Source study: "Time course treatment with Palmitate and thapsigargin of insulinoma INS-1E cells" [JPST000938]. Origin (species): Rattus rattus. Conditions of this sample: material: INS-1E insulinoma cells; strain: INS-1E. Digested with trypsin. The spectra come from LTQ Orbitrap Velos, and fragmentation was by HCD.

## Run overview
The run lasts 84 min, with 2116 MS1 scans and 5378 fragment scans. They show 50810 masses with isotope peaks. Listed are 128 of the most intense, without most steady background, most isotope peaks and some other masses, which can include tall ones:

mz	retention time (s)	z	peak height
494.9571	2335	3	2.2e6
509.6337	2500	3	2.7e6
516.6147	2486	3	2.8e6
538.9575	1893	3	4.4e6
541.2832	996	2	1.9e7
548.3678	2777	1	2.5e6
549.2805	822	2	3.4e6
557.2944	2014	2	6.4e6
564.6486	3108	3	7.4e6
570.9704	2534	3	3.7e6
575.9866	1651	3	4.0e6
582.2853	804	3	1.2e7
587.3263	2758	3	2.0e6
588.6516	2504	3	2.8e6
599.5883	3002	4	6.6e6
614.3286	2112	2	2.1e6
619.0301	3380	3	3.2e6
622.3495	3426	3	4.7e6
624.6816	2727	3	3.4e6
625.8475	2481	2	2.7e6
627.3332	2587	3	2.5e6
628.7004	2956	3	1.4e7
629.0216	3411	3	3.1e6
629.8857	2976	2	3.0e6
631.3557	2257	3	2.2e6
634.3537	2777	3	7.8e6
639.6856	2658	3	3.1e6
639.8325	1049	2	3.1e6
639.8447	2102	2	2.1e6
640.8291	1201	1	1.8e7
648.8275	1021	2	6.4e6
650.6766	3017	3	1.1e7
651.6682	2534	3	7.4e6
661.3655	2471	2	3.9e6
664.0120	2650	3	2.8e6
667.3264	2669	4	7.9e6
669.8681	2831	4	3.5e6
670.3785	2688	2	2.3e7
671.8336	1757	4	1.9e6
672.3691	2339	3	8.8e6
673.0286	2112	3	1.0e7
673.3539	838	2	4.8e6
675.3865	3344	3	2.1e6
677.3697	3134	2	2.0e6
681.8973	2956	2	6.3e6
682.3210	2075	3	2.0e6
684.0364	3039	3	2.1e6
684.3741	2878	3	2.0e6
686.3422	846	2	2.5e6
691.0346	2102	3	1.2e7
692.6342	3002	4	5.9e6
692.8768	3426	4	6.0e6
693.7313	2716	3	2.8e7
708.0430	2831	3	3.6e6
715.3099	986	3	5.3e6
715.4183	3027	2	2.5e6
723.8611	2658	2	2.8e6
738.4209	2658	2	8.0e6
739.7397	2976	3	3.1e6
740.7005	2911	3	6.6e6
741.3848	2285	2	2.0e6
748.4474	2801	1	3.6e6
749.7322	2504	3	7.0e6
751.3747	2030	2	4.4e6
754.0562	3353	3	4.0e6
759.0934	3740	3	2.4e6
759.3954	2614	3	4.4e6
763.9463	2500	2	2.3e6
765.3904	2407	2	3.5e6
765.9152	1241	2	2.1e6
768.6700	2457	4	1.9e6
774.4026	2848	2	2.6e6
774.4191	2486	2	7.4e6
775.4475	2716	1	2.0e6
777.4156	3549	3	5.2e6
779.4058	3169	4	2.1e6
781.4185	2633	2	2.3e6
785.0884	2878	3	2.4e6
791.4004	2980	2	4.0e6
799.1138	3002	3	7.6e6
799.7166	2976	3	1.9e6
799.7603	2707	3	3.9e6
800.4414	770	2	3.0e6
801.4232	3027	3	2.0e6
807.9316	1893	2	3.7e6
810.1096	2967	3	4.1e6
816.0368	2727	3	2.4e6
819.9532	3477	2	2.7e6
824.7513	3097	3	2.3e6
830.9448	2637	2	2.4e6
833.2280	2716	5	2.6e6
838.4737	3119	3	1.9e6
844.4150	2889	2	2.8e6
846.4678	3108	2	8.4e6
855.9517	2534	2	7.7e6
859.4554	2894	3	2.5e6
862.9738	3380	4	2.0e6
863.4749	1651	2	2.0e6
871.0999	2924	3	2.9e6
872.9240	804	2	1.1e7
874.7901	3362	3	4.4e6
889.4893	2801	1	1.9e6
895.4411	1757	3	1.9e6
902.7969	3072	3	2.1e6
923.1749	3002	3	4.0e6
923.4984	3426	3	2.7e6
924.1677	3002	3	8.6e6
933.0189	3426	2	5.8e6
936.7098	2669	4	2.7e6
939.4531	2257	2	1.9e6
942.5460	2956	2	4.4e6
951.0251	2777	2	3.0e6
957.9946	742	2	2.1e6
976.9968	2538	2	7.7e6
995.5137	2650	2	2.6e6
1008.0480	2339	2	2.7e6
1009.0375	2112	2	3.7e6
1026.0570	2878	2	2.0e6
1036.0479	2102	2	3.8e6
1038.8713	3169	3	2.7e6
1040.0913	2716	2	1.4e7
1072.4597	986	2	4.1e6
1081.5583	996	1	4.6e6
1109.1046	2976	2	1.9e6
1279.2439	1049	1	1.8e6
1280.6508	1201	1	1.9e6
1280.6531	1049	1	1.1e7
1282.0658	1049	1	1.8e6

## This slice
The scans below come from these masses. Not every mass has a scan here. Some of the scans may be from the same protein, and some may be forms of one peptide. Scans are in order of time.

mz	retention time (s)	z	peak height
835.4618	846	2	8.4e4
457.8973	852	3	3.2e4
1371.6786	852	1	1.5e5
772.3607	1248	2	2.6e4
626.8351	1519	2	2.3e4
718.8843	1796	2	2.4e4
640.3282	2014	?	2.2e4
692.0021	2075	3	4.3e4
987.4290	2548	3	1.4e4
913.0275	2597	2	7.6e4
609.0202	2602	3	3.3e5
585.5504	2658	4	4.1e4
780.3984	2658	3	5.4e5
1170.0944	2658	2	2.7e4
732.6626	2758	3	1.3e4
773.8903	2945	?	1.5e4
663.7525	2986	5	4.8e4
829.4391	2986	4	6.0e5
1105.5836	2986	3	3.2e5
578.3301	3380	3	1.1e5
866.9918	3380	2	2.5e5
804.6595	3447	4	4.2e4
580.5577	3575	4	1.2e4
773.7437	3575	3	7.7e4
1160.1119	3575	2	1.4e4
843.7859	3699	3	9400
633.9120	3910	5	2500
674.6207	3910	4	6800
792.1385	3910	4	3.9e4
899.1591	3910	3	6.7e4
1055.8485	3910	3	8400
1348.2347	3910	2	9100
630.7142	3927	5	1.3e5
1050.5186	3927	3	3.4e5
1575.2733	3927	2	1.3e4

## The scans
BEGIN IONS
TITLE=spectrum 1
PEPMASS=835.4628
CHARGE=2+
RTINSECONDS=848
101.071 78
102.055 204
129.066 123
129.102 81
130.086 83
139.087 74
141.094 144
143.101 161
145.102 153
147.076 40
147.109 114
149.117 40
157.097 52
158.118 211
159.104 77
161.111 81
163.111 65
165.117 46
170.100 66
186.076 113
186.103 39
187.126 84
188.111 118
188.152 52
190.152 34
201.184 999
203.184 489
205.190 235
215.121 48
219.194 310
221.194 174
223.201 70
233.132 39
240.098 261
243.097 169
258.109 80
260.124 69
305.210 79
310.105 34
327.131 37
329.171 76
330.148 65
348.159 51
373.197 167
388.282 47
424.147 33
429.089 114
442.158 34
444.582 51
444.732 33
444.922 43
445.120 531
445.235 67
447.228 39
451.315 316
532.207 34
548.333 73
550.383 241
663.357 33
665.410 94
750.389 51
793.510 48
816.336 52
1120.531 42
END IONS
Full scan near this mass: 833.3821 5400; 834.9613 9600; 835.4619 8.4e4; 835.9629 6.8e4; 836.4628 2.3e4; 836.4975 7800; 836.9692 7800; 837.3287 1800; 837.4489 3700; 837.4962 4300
Sequences that fit:
- (ac)-AEQSDK(itraq8)DVK(itraq8)	fairly high, 90%
Fragment matches: 451.315 is y1, 550.383 is y2, 102.055 is imm E, 243.097 is b2, 665.410 is y3, 305.210 is tag ion, 101.071 is imm Q, 1120.531 is b7

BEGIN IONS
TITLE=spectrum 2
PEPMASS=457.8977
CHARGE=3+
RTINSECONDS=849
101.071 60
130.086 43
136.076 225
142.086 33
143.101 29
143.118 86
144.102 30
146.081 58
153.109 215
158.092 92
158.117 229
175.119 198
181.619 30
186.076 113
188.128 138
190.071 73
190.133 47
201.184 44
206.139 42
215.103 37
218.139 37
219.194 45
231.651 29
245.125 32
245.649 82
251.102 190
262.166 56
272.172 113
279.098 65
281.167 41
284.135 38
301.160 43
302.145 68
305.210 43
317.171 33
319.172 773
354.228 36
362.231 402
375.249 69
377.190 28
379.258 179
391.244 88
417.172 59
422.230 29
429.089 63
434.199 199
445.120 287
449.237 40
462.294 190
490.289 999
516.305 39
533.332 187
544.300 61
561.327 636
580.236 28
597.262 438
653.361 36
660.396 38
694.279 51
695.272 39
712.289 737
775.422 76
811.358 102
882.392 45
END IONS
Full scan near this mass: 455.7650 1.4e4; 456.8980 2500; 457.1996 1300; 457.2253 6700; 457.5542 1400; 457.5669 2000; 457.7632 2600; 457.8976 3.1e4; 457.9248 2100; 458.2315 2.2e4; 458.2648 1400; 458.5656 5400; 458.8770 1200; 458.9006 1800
Sequences that fit:
- (itraq8)-GQAVDYDGSR	high, 99%
Fragment matches: 490.289 is b2, 319.172 is y3, 712.289 is y6, 561.327 is b3, 597.262 is y5, 362.231 is b1, 136.076 is imm Y, 434.199 is y4, 175.119 is y1, 462.294 is a2, 251.102 is internal DY-CO, 533.332 is a3, 811.358 is y7, 158.092 is y1-NH3, 775.422 is b5, 302.145 is y3-NH3, 279.098 is internal DY, 544.300 is b3-NH3, 101.071 is imm Q, 417.172 is y4-NH3, 694.279 is y6-H2O, 882.392 is y8, 301.160 is y3-H2O, 305.210 is tag ion, 695.272 is y6-H2O isotope, 660.396 is b4, 215.103 is internal VD, 245.125 is y2-NH3, 580.236 is y5-NH3

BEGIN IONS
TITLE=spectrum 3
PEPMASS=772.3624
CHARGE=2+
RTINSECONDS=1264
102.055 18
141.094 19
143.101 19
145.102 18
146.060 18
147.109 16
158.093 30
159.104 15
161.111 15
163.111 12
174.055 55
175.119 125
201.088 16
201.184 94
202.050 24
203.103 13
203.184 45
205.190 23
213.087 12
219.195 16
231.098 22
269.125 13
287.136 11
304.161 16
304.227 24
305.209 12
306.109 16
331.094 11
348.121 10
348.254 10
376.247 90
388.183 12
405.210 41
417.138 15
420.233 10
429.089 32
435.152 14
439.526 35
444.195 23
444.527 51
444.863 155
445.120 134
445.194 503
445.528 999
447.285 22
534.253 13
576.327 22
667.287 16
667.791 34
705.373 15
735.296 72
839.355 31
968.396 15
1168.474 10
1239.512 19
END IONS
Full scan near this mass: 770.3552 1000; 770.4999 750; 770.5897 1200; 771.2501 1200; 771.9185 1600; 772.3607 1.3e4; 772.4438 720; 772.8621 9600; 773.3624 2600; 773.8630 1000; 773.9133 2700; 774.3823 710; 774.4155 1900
Sequences that fit:
- (itraq8)-AAEESW(diox)ETER	fairly high, 90%
Fragment matches: 175.119 is y1, 376.247 is b1, 735.296 is y5-NH3, 405.210 is y3, 839.355 is y6, 158.093 is y1-NH3, 447.285 is b2, 576.327 is b3, 102.055 is imm E, 304.161 is y2, 705.373 is b4, 968.396 is y7, 534.253 is y4, 388.183 is y3-NH3, 305.209 is tag ion, 287.136 is y2-NH3, 348.254 is a1, 1168.474 is y9

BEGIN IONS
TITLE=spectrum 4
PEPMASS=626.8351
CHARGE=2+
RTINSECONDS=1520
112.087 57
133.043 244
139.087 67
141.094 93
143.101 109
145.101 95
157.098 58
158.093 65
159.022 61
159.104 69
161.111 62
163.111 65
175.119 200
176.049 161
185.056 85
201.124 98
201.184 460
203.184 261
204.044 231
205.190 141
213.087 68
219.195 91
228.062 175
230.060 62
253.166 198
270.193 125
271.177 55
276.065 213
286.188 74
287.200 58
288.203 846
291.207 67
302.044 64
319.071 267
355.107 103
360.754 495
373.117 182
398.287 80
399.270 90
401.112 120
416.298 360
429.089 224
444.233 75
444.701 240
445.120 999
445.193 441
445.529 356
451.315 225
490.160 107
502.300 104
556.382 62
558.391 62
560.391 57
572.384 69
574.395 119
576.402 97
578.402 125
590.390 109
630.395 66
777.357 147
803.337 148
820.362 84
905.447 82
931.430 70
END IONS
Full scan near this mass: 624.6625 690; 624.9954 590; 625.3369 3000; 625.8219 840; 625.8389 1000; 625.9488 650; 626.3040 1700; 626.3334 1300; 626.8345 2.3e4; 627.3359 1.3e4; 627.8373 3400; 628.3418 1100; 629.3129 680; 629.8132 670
Sequences that fit: no confident match

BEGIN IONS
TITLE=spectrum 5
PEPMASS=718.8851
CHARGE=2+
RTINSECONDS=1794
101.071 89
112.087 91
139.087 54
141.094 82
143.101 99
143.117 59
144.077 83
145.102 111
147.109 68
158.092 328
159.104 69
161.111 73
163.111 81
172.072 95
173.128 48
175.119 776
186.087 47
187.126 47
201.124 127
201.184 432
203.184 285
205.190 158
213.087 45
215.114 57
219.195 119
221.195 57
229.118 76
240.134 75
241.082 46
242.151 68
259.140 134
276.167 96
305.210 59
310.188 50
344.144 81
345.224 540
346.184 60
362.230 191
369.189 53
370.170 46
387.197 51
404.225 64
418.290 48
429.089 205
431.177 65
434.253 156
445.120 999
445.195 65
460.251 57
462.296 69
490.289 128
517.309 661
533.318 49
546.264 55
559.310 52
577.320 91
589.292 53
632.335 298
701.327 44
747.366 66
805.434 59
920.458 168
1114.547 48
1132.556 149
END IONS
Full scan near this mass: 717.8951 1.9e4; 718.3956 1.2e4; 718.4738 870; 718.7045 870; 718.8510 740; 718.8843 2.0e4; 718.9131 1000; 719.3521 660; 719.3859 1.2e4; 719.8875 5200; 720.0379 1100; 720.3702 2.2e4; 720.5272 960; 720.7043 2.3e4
Sequences that fit:
- (itraq8)-GQSLDDLQTR	high, 99%
Fragment matches: 175.119 is y1, 517.309 is y4, 158.092 is y1-NH3, 632.335 is y5, 362.230 is b1, 920.458 is b6, 259.140 is y2-NH3, 490.289 is b2, 276.167 is y2, 112.087 is imm R-NH3, 577.320 is b3, 101.071 is imm Q, 344.144 is internal LDD, 462.296 is a2, 747.366 is y6, 431.177 is internal SLDD, 404.225 is y3, 805.434 is b5, 305.210 is tag ion, 559.310 is b3-H2O, 387.197 is y3-NH3

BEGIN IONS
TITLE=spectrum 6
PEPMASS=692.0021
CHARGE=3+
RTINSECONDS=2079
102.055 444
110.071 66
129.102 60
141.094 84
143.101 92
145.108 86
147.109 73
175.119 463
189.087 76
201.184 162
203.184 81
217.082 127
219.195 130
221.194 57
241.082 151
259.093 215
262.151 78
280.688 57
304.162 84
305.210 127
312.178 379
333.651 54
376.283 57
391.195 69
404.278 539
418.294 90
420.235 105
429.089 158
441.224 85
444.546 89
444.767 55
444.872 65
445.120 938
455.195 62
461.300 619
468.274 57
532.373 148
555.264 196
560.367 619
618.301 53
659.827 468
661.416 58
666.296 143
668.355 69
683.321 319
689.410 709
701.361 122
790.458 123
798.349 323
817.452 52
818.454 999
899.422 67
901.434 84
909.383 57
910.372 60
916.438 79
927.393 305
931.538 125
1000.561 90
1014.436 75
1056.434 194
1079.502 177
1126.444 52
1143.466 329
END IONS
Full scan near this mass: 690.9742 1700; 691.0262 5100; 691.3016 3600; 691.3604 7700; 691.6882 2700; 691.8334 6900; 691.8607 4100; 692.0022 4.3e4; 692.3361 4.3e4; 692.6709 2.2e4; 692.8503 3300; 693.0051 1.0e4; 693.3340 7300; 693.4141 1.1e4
Sequences that fit:
- (itraq8)-VGVEELSEEDQNEHR	high, 99%
Fragment matches: 818.454 is b5, 689.410 is b4, 461.300 is b2, 560.367 is b3, 404.278 is b1, 175.119 is y1, 102.055 is imm E, 312.178 is y2, 1143.466 is y9, 798.349 is y6, 683.321 is y5, 927.393 is y7, 259.093 is internal EE, 555.264 is y4, 1056.434 is y8, 241.082 is internal EE-H2O, 532.373 is a3, 666.296 is y5-NH3, 305.210 is tag ion, 217.082 is internal SE, 931.538 is b6, 790.458 is a5, 1000.561 is b7-H2O, 441.224 is y3, 189.087 is internal SE-CO, 110.071 is imm H, 455.195 is y7-H2O++, 910.372 is y7-NH3, 661.416 is a4, 909.383 is y7-H2O, 376.283 is a1, 333.651 is y5-NH3++, 1126.444 is y9-NH3

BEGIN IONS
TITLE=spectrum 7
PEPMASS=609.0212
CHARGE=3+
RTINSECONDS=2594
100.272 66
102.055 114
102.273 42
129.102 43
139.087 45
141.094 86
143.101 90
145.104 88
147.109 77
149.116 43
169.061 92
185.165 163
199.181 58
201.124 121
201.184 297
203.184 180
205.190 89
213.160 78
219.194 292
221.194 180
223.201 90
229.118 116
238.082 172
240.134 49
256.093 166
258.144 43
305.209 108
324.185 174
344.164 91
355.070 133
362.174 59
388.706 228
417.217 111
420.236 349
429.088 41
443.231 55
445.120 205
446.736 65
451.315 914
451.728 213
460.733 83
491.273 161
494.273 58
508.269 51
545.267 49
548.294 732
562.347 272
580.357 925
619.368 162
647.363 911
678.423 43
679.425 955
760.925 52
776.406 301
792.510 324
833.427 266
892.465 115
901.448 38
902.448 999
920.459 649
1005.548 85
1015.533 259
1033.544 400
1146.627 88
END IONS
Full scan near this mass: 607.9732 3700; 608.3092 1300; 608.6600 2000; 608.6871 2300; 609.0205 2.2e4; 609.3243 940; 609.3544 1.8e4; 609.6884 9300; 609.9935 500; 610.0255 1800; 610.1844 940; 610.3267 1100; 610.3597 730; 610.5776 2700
Sequences that fit:
- (itraq8)-N(deam)AGVEGSLIVEK(itraq8)	high, 99%
Fragment matches: 902.448 is b7-H2O, 679.425 is y3, 580.357 is y2, 451.315 is y1, 647.363 is b4, 548.294 is b3, 920.459 is b7, 1033.544 is b8, 420.236 is b1, 792.510 is y4, 776.406 is b5, 562.347 is y2-H2O, 833.427 is b6, 1015.533 is b8-H2O, 185.165 is internal IV-CO, 619.368 is a4, 491.273 is b2, 201.124 is internal SL, 229.118 is internal VE, 892.465 is a7, 102.055 is imm E, 305.209 is tag ion, 1146.627 is b9, 1005.548 is a8, 213.160 is internal IV, 240.134 is internal GSL-H2O, 258.144 is internal GSL

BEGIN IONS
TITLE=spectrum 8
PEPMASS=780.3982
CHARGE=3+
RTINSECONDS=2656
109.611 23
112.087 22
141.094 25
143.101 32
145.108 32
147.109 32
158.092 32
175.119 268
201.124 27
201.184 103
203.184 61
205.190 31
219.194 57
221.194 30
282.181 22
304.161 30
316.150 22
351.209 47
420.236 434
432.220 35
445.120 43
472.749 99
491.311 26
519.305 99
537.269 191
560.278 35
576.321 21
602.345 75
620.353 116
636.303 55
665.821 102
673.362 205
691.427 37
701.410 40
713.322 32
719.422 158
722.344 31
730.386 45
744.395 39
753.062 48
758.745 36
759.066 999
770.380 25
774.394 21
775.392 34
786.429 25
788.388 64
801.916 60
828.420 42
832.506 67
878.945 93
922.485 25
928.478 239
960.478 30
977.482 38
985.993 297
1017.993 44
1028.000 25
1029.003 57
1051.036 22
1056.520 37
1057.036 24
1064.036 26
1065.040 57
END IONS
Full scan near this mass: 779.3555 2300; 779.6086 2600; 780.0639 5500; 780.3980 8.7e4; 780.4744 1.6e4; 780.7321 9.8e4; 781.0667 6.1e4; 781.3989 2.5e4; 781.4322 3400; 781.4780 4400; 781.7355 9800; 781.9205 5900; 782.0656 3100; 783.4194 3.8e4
Sequences that fit:
- (itraq8)-DVTVLSM(ox)AEERDLQQER	high, 99%
Fragment matches: 759.066 is precursor-CH4SO+++, 420.236 is b1, 175.119 is y1, 928.478 is y16-CH4SO++, 673.362 is y5, 537.269 is y8++, 719.422 is b4, 620.353 is b3, 472.749 is y7++, 519.305 is b2, 602.345 is b3-H2O, 832.506 is b5, 788.388 is y6, 701.410 is b4-H2O, 691.427 is a4, 560.278 is y4, 432.220 is y3, 158.092 is y1-NH3, 960.478 is y16++, 304.161 is y2, 491.311 is a2, 770.380 is y6-H2O, 112.087 is imm R-NH3, 774.394 is precursor-H2O+++

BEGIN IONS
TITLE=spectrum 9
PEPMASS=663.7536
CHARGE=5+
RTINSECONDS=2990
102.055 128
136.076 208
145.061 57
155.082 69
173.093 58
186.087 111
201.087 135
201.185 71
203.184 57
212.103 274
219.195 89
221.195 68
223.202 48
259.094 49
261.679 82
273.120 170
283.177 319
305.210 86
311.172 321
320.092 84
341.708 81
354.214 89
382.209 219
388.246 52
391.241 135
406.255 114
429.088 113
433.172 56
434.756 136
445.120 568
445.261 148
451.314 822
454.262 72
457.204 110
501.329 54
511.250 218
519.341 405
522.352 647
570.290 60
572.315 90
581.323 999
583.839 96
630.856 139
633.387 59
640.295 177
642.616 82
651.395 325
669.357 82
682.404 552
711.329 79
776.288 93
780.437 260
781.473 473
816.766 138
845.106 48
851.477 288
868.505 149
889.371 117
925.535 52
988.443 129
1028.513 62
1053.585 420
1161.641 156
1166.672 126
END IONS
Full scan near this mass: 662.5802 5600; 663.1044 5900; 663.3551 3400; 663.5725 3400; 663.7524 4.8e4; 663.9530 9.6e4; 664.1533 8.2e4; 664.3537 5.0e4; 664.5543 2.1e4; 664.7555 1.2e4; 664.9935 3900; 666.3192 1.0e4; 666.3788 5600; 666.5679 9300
Sequences that fit:
- (itraq8)-TIYVSGQIGM(ox)DPSSGQLVPGGVAEEAK(itraq8)	high, 99%
Fragment matches: 581.323 is y9++, 451.314 is y1, 522.352 is y2, 682.404 is b3, 781.473 is b4, 1053.585 is b7, 519.341 is b2, 651.395 is y3, 311.172 is internal VPGG, 851.477 is y5, 212.103 is internal PGG, 780.437 is y4, 382.209 is y4-NH3++, 511.250 is internal PGGVAE, 136.076 is imm Y, 273.120 is internal SGQ, 1161.641 is y9, 868.505 is b5, 630.856 is y10++, 201.087 is internal AE, 102.055 is imm E, 1166.672 is b8, 406.255 is b1, 186.087 is internal GQ, 457.204 is internal PSSGQ, 572.315 is y9-H2O++, 305.210 is tag ion, 320.092 is internal GM(ox)D, 261.679 is y2++, 155.082 is internal PG, 570.290 is internal PSSGQL, 633.387 is y3-H2O, 173.093 is internal AE-CO, 145.061 is internal SG, 433.172 is internal IGM(ox)D, 501.329 is b2-H2O, 925.535 is b6, 259.094 is internal EE

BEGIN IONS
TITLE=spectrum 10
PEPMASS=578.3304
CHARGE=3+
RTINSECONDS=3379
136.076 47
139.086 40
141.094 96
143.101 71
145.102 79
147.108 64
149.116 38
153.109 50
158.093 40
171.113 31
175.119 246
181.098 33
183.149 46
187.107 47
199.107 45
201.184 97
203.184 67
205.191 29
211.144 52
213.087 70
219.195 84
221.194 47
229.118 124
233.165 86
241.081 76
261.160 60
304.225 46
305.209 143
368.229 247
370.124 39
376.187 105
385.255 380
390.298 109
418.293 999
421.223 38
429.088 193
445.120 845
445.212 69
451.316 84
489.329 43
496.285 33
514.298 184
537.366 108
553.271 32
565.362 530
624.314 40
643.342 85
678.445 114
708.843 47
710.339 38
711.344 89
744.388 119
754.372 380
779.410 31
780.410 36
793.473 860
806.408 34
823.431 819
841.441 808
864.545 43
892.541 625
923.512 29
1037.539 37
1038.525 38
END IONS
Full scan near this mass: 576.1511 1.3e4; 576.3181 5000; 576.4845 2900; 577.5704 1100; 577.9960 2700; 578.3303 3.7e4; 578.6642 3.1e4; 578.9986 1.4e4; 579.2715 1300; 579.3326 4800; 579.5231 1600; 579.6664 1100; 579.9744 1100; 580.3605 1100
Sequences that fit:
- (itraq8)-LFLDVPTEEPLR	high, 99%
Fragment matches: 418.293 is b1, 793.473 is b4, 823.431 is y7-H2O, 841.441 is y7, 892.541 is b5, 565.362 is b2, 385.255 is y3, 368.229 is y3-NH3, 175.119 is y1, 514.298 is y4, 305.209 is tag ion, 229.118 is internal LD, 744.388 is y6, 678.445 is b3, 390.298 is a1, 537.366 is a2, 376.187 is internal FLD, 233.165 is internal FL-CO, 643.342 is y5, 261.160 is internal FL, 211.144 is internal PL, 183.149 is internal PL-CO, 199.107 is internal PT, 864.545 is a5, 158.093 is y1-NH3, 1038.525 is y9-NH3, 421.223 is y7++, 1037.539 is y9-H2O, 181.098 is internal PT-H2O, 496.285 is y4-H2O, 171.113 is internal PT-CO

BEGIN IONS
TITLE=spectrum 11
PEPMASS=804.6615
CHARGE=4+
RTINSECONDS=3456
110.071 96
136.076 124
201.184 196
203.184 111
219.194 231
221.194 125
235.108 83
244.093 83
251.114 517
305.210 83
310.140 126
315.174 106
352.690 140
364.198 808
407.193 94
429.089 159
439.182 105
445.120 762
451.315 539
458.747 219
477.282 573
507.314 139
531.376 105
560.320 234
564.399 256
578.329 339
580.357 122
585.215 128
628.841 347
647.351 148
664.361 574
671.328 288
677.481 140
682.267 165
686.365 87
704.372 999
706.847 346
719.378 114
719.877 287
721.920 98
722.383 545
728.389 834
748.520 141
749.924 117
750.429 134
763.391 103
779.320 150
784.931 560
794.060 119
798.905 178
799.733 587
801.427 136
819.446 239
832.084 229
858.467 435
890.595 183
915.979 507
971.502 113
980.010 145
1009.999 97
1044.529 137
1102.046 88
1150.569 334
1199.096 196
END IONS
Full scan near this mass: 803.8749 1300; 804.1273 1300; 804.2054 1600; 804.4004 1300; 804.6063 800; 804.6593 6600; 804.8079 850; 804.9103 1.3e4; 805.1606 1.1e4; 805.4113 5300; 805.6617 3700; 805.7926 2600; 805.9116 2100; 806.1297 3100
Sequences that fit:
- (ac)-AHLLTSGPPPDEQDFIQAYEEVREK(itraq8)	high, 99%
Fragment matches: 704.372 is b7-H2O, 728.389 is y9++, 364.198 is b3, 799.733 is y17+++, 664.361 is y8++, 477.282 is b4, 784.931 is y10++, 722.383 is b7, 451.315 is y1, 251.114 is b2, 915.979 is y12++, 858.467 is y11++, 628.841 is y7++, 578.329 is b5, 1150.569 is y16++, 719.877 is y9-NH3++, 560.320 is b5-H2O, 832.084 is y18+++, 458.747 is b9++, 1199.096 is y17++, 682.267 is internal PPDEQD, 647.351 is b6-H2O, 980.010 is y13++, 352.690 is b7-H2O++, 1044.529 is y14++, 801.427 is b8-H2O, 585.215 is internal PDEQD, 310.140 is internal PPD, 136.076 is imm Y, 580.357 is y2, 719.378 is y9-H2O++, 439.182 is internal PPDE, 110.071 is imm H, 407.193 is internal PPPD, 1102.046 is y15++, 235.108 is internal AY, 244.093 is internal QD, 305.210 is tag ion

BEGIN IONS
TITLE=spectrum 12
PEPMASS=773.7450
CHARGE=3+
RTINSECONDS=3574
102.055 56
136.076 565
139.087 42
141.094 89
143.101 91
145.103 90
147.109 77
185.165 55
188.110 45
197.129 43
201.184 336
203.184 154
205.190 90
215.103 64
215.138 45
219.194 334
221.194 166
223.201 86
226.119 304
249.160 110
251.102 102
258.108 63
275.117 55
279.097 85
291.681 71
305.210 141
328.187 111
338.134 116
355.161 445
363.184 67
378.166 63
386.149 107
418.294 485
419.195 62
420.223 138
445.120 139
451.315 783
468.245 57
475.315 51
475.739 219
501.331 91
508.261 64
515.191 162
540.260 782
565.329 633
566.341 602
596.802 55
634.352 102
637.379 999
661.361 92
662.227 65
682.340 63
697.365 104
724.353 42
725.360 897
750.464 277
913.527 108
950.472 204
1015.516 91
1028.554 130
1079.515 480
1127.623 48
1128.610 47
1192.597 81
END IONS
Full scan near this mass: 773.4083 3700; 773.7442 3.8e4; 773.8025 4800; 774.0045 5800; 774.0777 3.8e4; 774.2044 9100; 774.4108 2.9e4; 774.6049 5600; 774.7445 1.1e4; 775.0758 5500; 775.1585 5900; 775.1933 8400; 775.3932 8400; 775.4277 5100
Sequences that fit:
- (itraq8)-LM(ox)C(cam)PQEIVDYIADK(itraq8)	high, 99%
Fragment matches: 637.379 is y3, 725.360 is b3, 451.315 is y1, 565.329 is b2, 566.341 is y2, 136.076 is imm Y, 418.294 is b1, 1079.515 is b6, 355.161 is internal PQE, 226.119 is internal PQ, 750.464 is y4, 950.472 is b5, 515.191 is internal C(cam)PQE, 305.210 is tag ion, 1028.554 is y6, 328.187 is internal IVD, 913.527 is y5, 386.149 is internal C(cam)PQ, 697.365 is a3, 251.102 is internal DY-CO, 661.361 is b3-CH4SO, 501.331 is b2-CH4SO, 1015.516 is b6-CH4SO, 279.097 is internal DY, 1192.597 is b7, 215.103 is internal VD, 682.340 is internal PQEIVD, 258.108 is internal QE, 378.166 is internal VDY, 468.245 is internal PQEI, 102.055 is imm E, 1127.623 is y7, 1128.610 is b7-CH4SO

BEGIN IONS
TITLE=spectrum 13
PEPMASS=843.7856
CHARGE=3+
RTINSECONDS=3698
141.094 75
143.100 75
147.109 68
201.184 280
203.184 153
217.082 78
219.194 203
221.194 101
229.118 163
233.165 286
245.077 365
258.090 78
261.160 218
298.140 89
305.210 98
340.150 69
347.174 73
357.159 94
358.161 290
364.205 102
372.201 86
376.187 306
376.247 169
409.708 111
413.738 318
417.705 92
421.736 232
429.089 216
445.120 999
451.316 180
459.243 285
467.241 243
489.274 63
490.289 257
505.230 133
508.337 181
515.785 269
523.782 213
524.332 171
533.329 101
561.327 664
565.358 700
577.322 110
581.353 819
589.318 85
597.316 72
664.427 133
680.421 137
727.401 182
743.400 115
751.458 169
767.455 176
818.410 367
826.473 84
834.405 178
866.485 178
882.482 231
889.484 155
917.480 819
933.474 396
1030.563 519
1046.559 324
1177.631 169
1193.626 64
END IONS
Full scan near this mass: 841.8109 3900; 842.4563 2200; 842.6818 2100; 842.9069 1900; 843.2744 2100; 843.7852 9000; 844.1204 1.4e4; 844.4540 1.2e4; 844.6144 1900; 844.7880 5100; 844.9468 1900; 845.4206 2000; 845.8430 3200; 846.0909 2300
Sequences that fit:
- (itraq8)-ANAP(ox)C(cam)VIFIDELDSVGGK(itraq8)	very low, 25%
Fragment matches: 565.358 is y3, 561.327 is b3, 933.474 is b6, 1046.559 is b7, 376.187 is internal FID, 358.161 is internal IDE, 490.289 is b2, 508.337 is y2, 451.316 is y1, 866.485 is y6, 834.405 is b5, 751.458 is y5, 376.247 is b1, 505.230 is internal FIDE, 664.427 is y4, 533.329 is a3, 305.210 is tag ion, 340.150 is internal IDE-H2O, 1193.626 is b8, 489.274 is internal IFID

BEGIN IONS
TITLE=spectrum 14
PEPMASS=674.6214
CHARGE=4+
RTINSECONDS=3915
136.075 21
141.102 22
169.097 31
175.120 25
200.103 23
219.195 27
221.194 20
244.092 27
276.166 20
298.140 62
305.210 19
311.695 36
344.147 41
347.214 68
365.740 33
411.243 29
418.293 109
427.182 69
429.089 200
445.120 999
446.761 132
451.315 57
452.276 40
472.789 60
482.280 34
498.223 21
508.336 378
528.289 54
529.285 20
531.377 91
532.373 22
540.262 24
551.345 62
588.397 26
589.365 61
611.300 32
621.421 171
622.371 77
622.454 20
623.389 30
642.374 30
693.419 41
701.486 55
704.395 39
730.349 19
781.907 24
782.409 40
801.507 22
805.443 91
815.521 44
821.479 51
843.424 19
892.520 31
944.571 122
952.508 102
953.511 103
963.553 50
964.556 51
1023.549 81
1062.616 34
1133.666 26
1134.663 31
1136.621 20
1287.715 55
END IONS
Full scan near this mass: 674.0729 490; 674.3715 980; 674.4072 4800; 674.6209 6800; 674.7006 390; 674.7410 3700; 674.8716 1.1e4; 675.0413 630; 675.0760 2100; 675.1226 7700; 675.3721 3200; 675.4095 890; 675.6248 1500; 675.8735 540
Sequences that fit:
- (itraq8)-FVAAQAAVAPAEELAFTDSLITR	high, 99%
Fragment matches: 953.511 is y8 isotope, 952.508 is y8, 805.443 is y7, 1023.549 is y9, 622.371 is b3, 551.345 is b2, 589.365 is y5, 964.556 is b7 isotope, 821.479 is b5, 963.553 is b7, 693.419 is b4, 782.409 is y14++ isotope, 452.276 is b1, 704.395 is y6, 1062.616 is b8, 1134.663 is b9 isotope, 892.520 is b6, 1133.666 is b9, 175.120 is y1, 781.907 is y14++, 1136.621 is y10, 276.166 is y2, 305.210 is tag ion

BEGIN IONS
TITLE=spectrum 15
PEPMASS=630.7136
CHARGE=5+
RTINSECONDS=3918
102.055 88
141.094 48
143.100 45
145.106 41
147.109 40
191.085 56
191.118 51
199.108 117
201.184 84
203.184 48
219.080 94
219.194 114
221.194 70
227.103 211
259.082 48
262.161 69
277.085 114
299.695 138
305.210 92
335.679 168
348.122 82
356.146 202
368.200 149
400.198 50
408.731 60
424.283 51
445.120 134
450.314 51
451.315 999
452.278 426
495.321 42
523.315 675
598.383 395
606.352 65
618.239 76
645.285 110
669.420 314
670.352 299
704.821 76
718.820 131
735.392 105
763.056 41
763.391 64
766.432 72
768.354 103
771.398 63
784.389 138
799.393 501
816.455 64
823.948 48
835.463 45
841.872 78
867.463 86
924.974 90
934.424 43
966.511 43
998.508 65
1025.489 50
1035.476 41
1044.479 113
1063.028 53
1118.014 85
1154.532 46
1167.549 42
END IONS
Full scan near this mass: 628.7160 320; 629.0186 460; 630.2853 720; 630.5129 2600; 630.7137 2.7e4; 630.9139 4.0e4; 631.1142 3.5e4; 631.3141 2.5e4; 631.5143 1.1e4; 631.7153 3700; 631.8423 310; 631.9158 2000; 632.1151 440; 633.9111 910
Sequences that fit:
- (itraq8)-FAM(ox)EPEEFDSDALREFVM(ox)AFK(itraq8)	high, 99%
Fragment matches: 451.315 is y1, 523.315 is b2, 799.393 is b4, 452.278 is b1, 598.383 is y2, 669.420 is y3, 670.352 is b3, 227.103 is internal EP, 356.146 is internal EPE, 299.695 is y2++, 784.389 is y17+++, 199.108 is internal EP-CO, 277.085 is internal M(ox)E, 1044.479 is b15++, 735.392 is b4-CH4SO, 219.080 is internal AM(ox), 305.210 is tag ion, 924.974 is y13++, 102.055 is imm E, 867.463 is y12++, 1118.014 is b16++, 348.122 is internal AM(ox)E, 618.239 is internal PEEFD, 766.432 is y10++, 998.508 is y14++, 606.352 is b3-CH4SO, 816.455 is y4, 771.398 is a4, 408.731 is y4++, 191.085 is internal AM(ox)-CO, 1063.028 is y15++, 424.283 is a1, 1025.489 is b6, 823.948 is y11++, 1154.532 is b7, 835.463 is y12-CH4SO++, 966.511 is y14-CH4SO++, 1167.549 is b17++, 495.321 is a2, 1035.476 is b15-H2O++

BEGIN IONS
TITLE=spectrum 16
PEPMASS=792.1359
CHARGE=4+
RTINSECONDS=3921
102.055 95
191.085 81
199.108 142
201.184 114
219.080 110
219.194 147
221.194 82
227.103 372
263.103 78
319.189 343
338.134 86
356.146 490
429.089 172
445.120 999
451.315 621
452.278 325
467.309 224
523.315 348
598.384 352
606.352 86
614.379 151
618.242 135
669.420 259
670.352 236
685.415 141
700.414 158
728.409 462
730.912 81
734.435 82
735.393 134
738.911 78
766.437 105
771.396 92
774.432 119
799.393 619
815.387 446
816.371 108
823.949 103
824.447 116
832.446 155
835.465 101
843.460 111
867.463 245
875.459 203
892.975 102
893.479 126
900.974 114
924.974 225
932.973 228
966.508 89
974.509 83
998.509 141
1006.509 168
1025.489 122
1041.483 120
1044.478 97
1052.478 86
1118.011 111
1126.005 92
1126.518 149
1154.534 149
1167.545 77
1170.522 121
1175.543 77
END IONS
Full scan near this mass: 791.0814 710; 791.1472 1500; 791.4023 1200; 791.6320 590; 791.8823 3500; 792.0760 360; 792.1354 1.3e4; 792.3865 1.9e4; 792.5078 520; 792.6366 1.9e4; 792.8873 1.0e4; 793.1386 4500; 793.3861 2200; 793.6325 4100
Against scan 15, this peptide measures about 15.98 Da heavier. Recurring here: that scan's b6, b7, b15++, b16++, b17++, y1, y2 and y3. Moved by the same mass, divided by the ion's charge: scan 15's y4 to 832.446, y10++ to 774.432, y12++ to 875.459, y13++ to 932.973, y14++ to 1006.509.
Sequences that fit:
- (itraq8)-FAM(ox)EPEEFDSDALREFVM(diox)AFK(itraq8)	fairly high, 90%
Fragment matches: 451.315 is y1, 799.393 is b4, 356.146 is internal EPE, 598.384 is y2, 523.315 is b2, 452.278 is b1, 669.420 is y3, 670.352 is b3, 932.973 is y13++, 875.459 is y12++, 1006.509 is y14++, 832.446 is y4, 1154.534 is b7, 618.242 is internal PEEFD, 735.393 is b4-CH4SO, 1025.489 is b6, 774.432 is y10++, 1118.011 is b16++, 1044.478 is b15++, 102.055 is imm E, 771.396 is a4, 338.134 is internal EPE-H2O, 606.352 is b3-CH4SO, 738.911 is y9++, 1167.545 is b17++

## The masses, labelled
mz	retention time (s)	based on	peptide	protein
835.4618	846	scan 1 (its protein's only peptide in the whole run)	(ac)-AEQSDK(itraq8)DVK(itraq8)	Cyb5a (rests on one peptide)
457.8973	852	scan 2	(itraq8)-GQAVDYDGSR	Pdia4
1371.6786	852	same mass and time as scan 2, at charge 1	(itraq8)-GQAVDYDGSR	Pdia4
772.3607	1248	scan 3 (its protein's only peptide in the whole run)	(itraq8)-AAEESW(diox)ETER	Mki67 (rests on one peptide)
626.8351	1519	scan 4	unassigned	-
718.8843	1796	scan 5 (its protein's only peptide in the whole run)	(itraq8)-GQSLDDLQTR	Golga3 (rests on one peptide)
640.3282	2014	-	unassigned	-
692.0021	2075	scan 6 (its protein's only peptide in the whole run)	(itraq8)-VGVEELSEEDQNEHR	Slc9a7 (rests on one peptide)
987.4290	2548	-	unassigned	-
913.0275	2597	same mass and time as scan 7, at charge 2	(itraq8)-N(deam)AGVEGSLIVEK(itraq8)	Hspd1
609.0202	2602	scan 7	(itraq8)-N(deam)AGVEGSLIVEK(itraq8)	Hspd1
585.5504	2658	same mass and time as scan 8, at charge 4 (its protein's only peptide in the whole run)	(itraq8)-DVTVLSM(ox)AEERDLQQER	Zfp638 (rests on one peptide)
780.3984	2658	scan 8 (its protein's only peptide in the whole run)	(itraq8)-DVTVLSM(ox)AEERDLQQER	Zfp638 (rests on one peptide)
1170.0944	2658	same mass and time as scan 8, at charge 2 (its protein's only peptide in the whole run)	(itraq8)-DVTVLSM(ox)AEERDLQQER	Zfp638 (rests on one peptide)
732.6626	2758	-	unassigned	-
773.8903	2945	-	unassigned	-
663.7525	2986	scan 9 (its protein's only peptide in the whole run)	(itraq8)-TIYVSGQIGM(ox)DPSSGQLVPGGVAEEAK(itraq8)	Rida (rests on one peptide)
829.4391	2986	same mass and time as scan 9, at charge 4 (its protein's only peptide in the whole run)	(itraq8)-TIYVSGQIGM(ox)DPSSGQLVPGGVAEEAK(itraq8)	Rida (rests on one peptide)
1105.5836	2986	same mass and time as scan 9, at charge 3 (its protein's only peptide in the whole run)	(itraq8)-TIYVSGQIGM(ox)DPSSGQLVPGGVAEEAK(itraq8)	Rida (rests on one peptide)
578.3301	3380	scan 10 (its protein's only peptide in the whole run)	(itraq8)-LFLDVPTEEPLR	Gramd2b (rests on one peptide)
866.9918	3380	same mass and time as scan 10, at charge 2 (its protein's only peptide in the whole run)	(itraq8)-LFLDVPTEEPLR	Gramd2b (rests on one peptide)
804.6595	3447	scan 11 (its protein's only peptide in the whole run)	(ac)-AHLLTSGPPPDEQDFIQAYEEVREK(itraq8)	Plec (rests on one peptide)
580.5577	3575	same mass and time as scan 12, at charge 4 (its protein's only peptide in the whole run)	(itraq8)-LM(ox)C(cam)PQEIVDYIADK(itraq8)	Ndufab1 (rests on one peptide)
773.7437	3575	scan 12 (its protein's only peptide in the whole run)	(itraq8)-LM(ox)C(cam)PQEIVDYIADK(itraq8)	Ndufab1 (rests on one peptide)
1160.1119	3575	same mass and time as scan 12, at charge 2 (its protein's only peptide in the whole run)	(itraq8)-LM(ox)C(cam)PQEIVDYIADK(itraq8)	Ndufab1 (rests on one peptide)
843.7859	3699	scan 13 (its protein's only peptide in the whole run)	(itraq8)-ANAP(ox)C(cam)VIFIDELDSVGGK(itraq8) (only a guess)	Yme1l1, if the peptide is right (rests on one peptide)
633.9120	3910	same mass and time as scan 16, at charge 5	(itraq8)-FAM(ox)EPEEFDSDALREFVM(diox)AFK(itraq8)	a variant or close relative of Pdia4
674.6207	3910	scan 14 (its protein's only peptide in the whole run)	(itraq8)-FVAAQAAVAPAEELAFTDSLITR	Rabggta (rests on one peptide)
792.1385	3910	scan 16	(itraq8)-FAM(ox)EPEEFDSDALREFVM(diox)AFK(itraq8)	a variant or close relative of Pdia4
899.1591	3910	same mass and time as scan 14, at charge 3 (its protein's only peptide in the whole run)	(itraq8)-FVAAQAAVAPAEELAFTDSLITR	Rabggta (rests on one peptide)
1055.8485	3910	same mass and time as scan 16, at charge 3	(itraq8)-FAM(ox)EPEEFDSDALREFVM(diox)AFK(itraq8)	a variant or close relative of Pdia4
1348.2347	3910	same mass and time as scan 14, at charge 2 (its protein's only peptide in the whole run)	(itraq8)-FVAAQAAVAPAEELAFTDSLITR	Rabggta (rests on one peptide)
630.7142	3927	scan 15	(itraq8)-FAM(ox)EPEEFDSDALREFVM(ox)AFK(itraq8)	a variant or close relative of Pdia4
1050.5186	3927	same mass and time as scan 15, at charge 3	(itraq8)-FAM(ox)EPEEFDSDALREFVM(ox)AFK(itraq8)	a variant or close relative of Pdia4
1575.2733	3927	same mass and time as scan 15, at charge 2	(itraq8)-FAM(ox)EPEEFDSDALREFVM(ox)AFK(itraq8)	a variant or close relative of Pdia4

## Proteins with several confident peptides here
- Scans 2, 15 and 16: 2 peptides of Protein disulfide-isomerase A4 (Pdia4, P38659, Rattus norvegicus) or of its close relatives.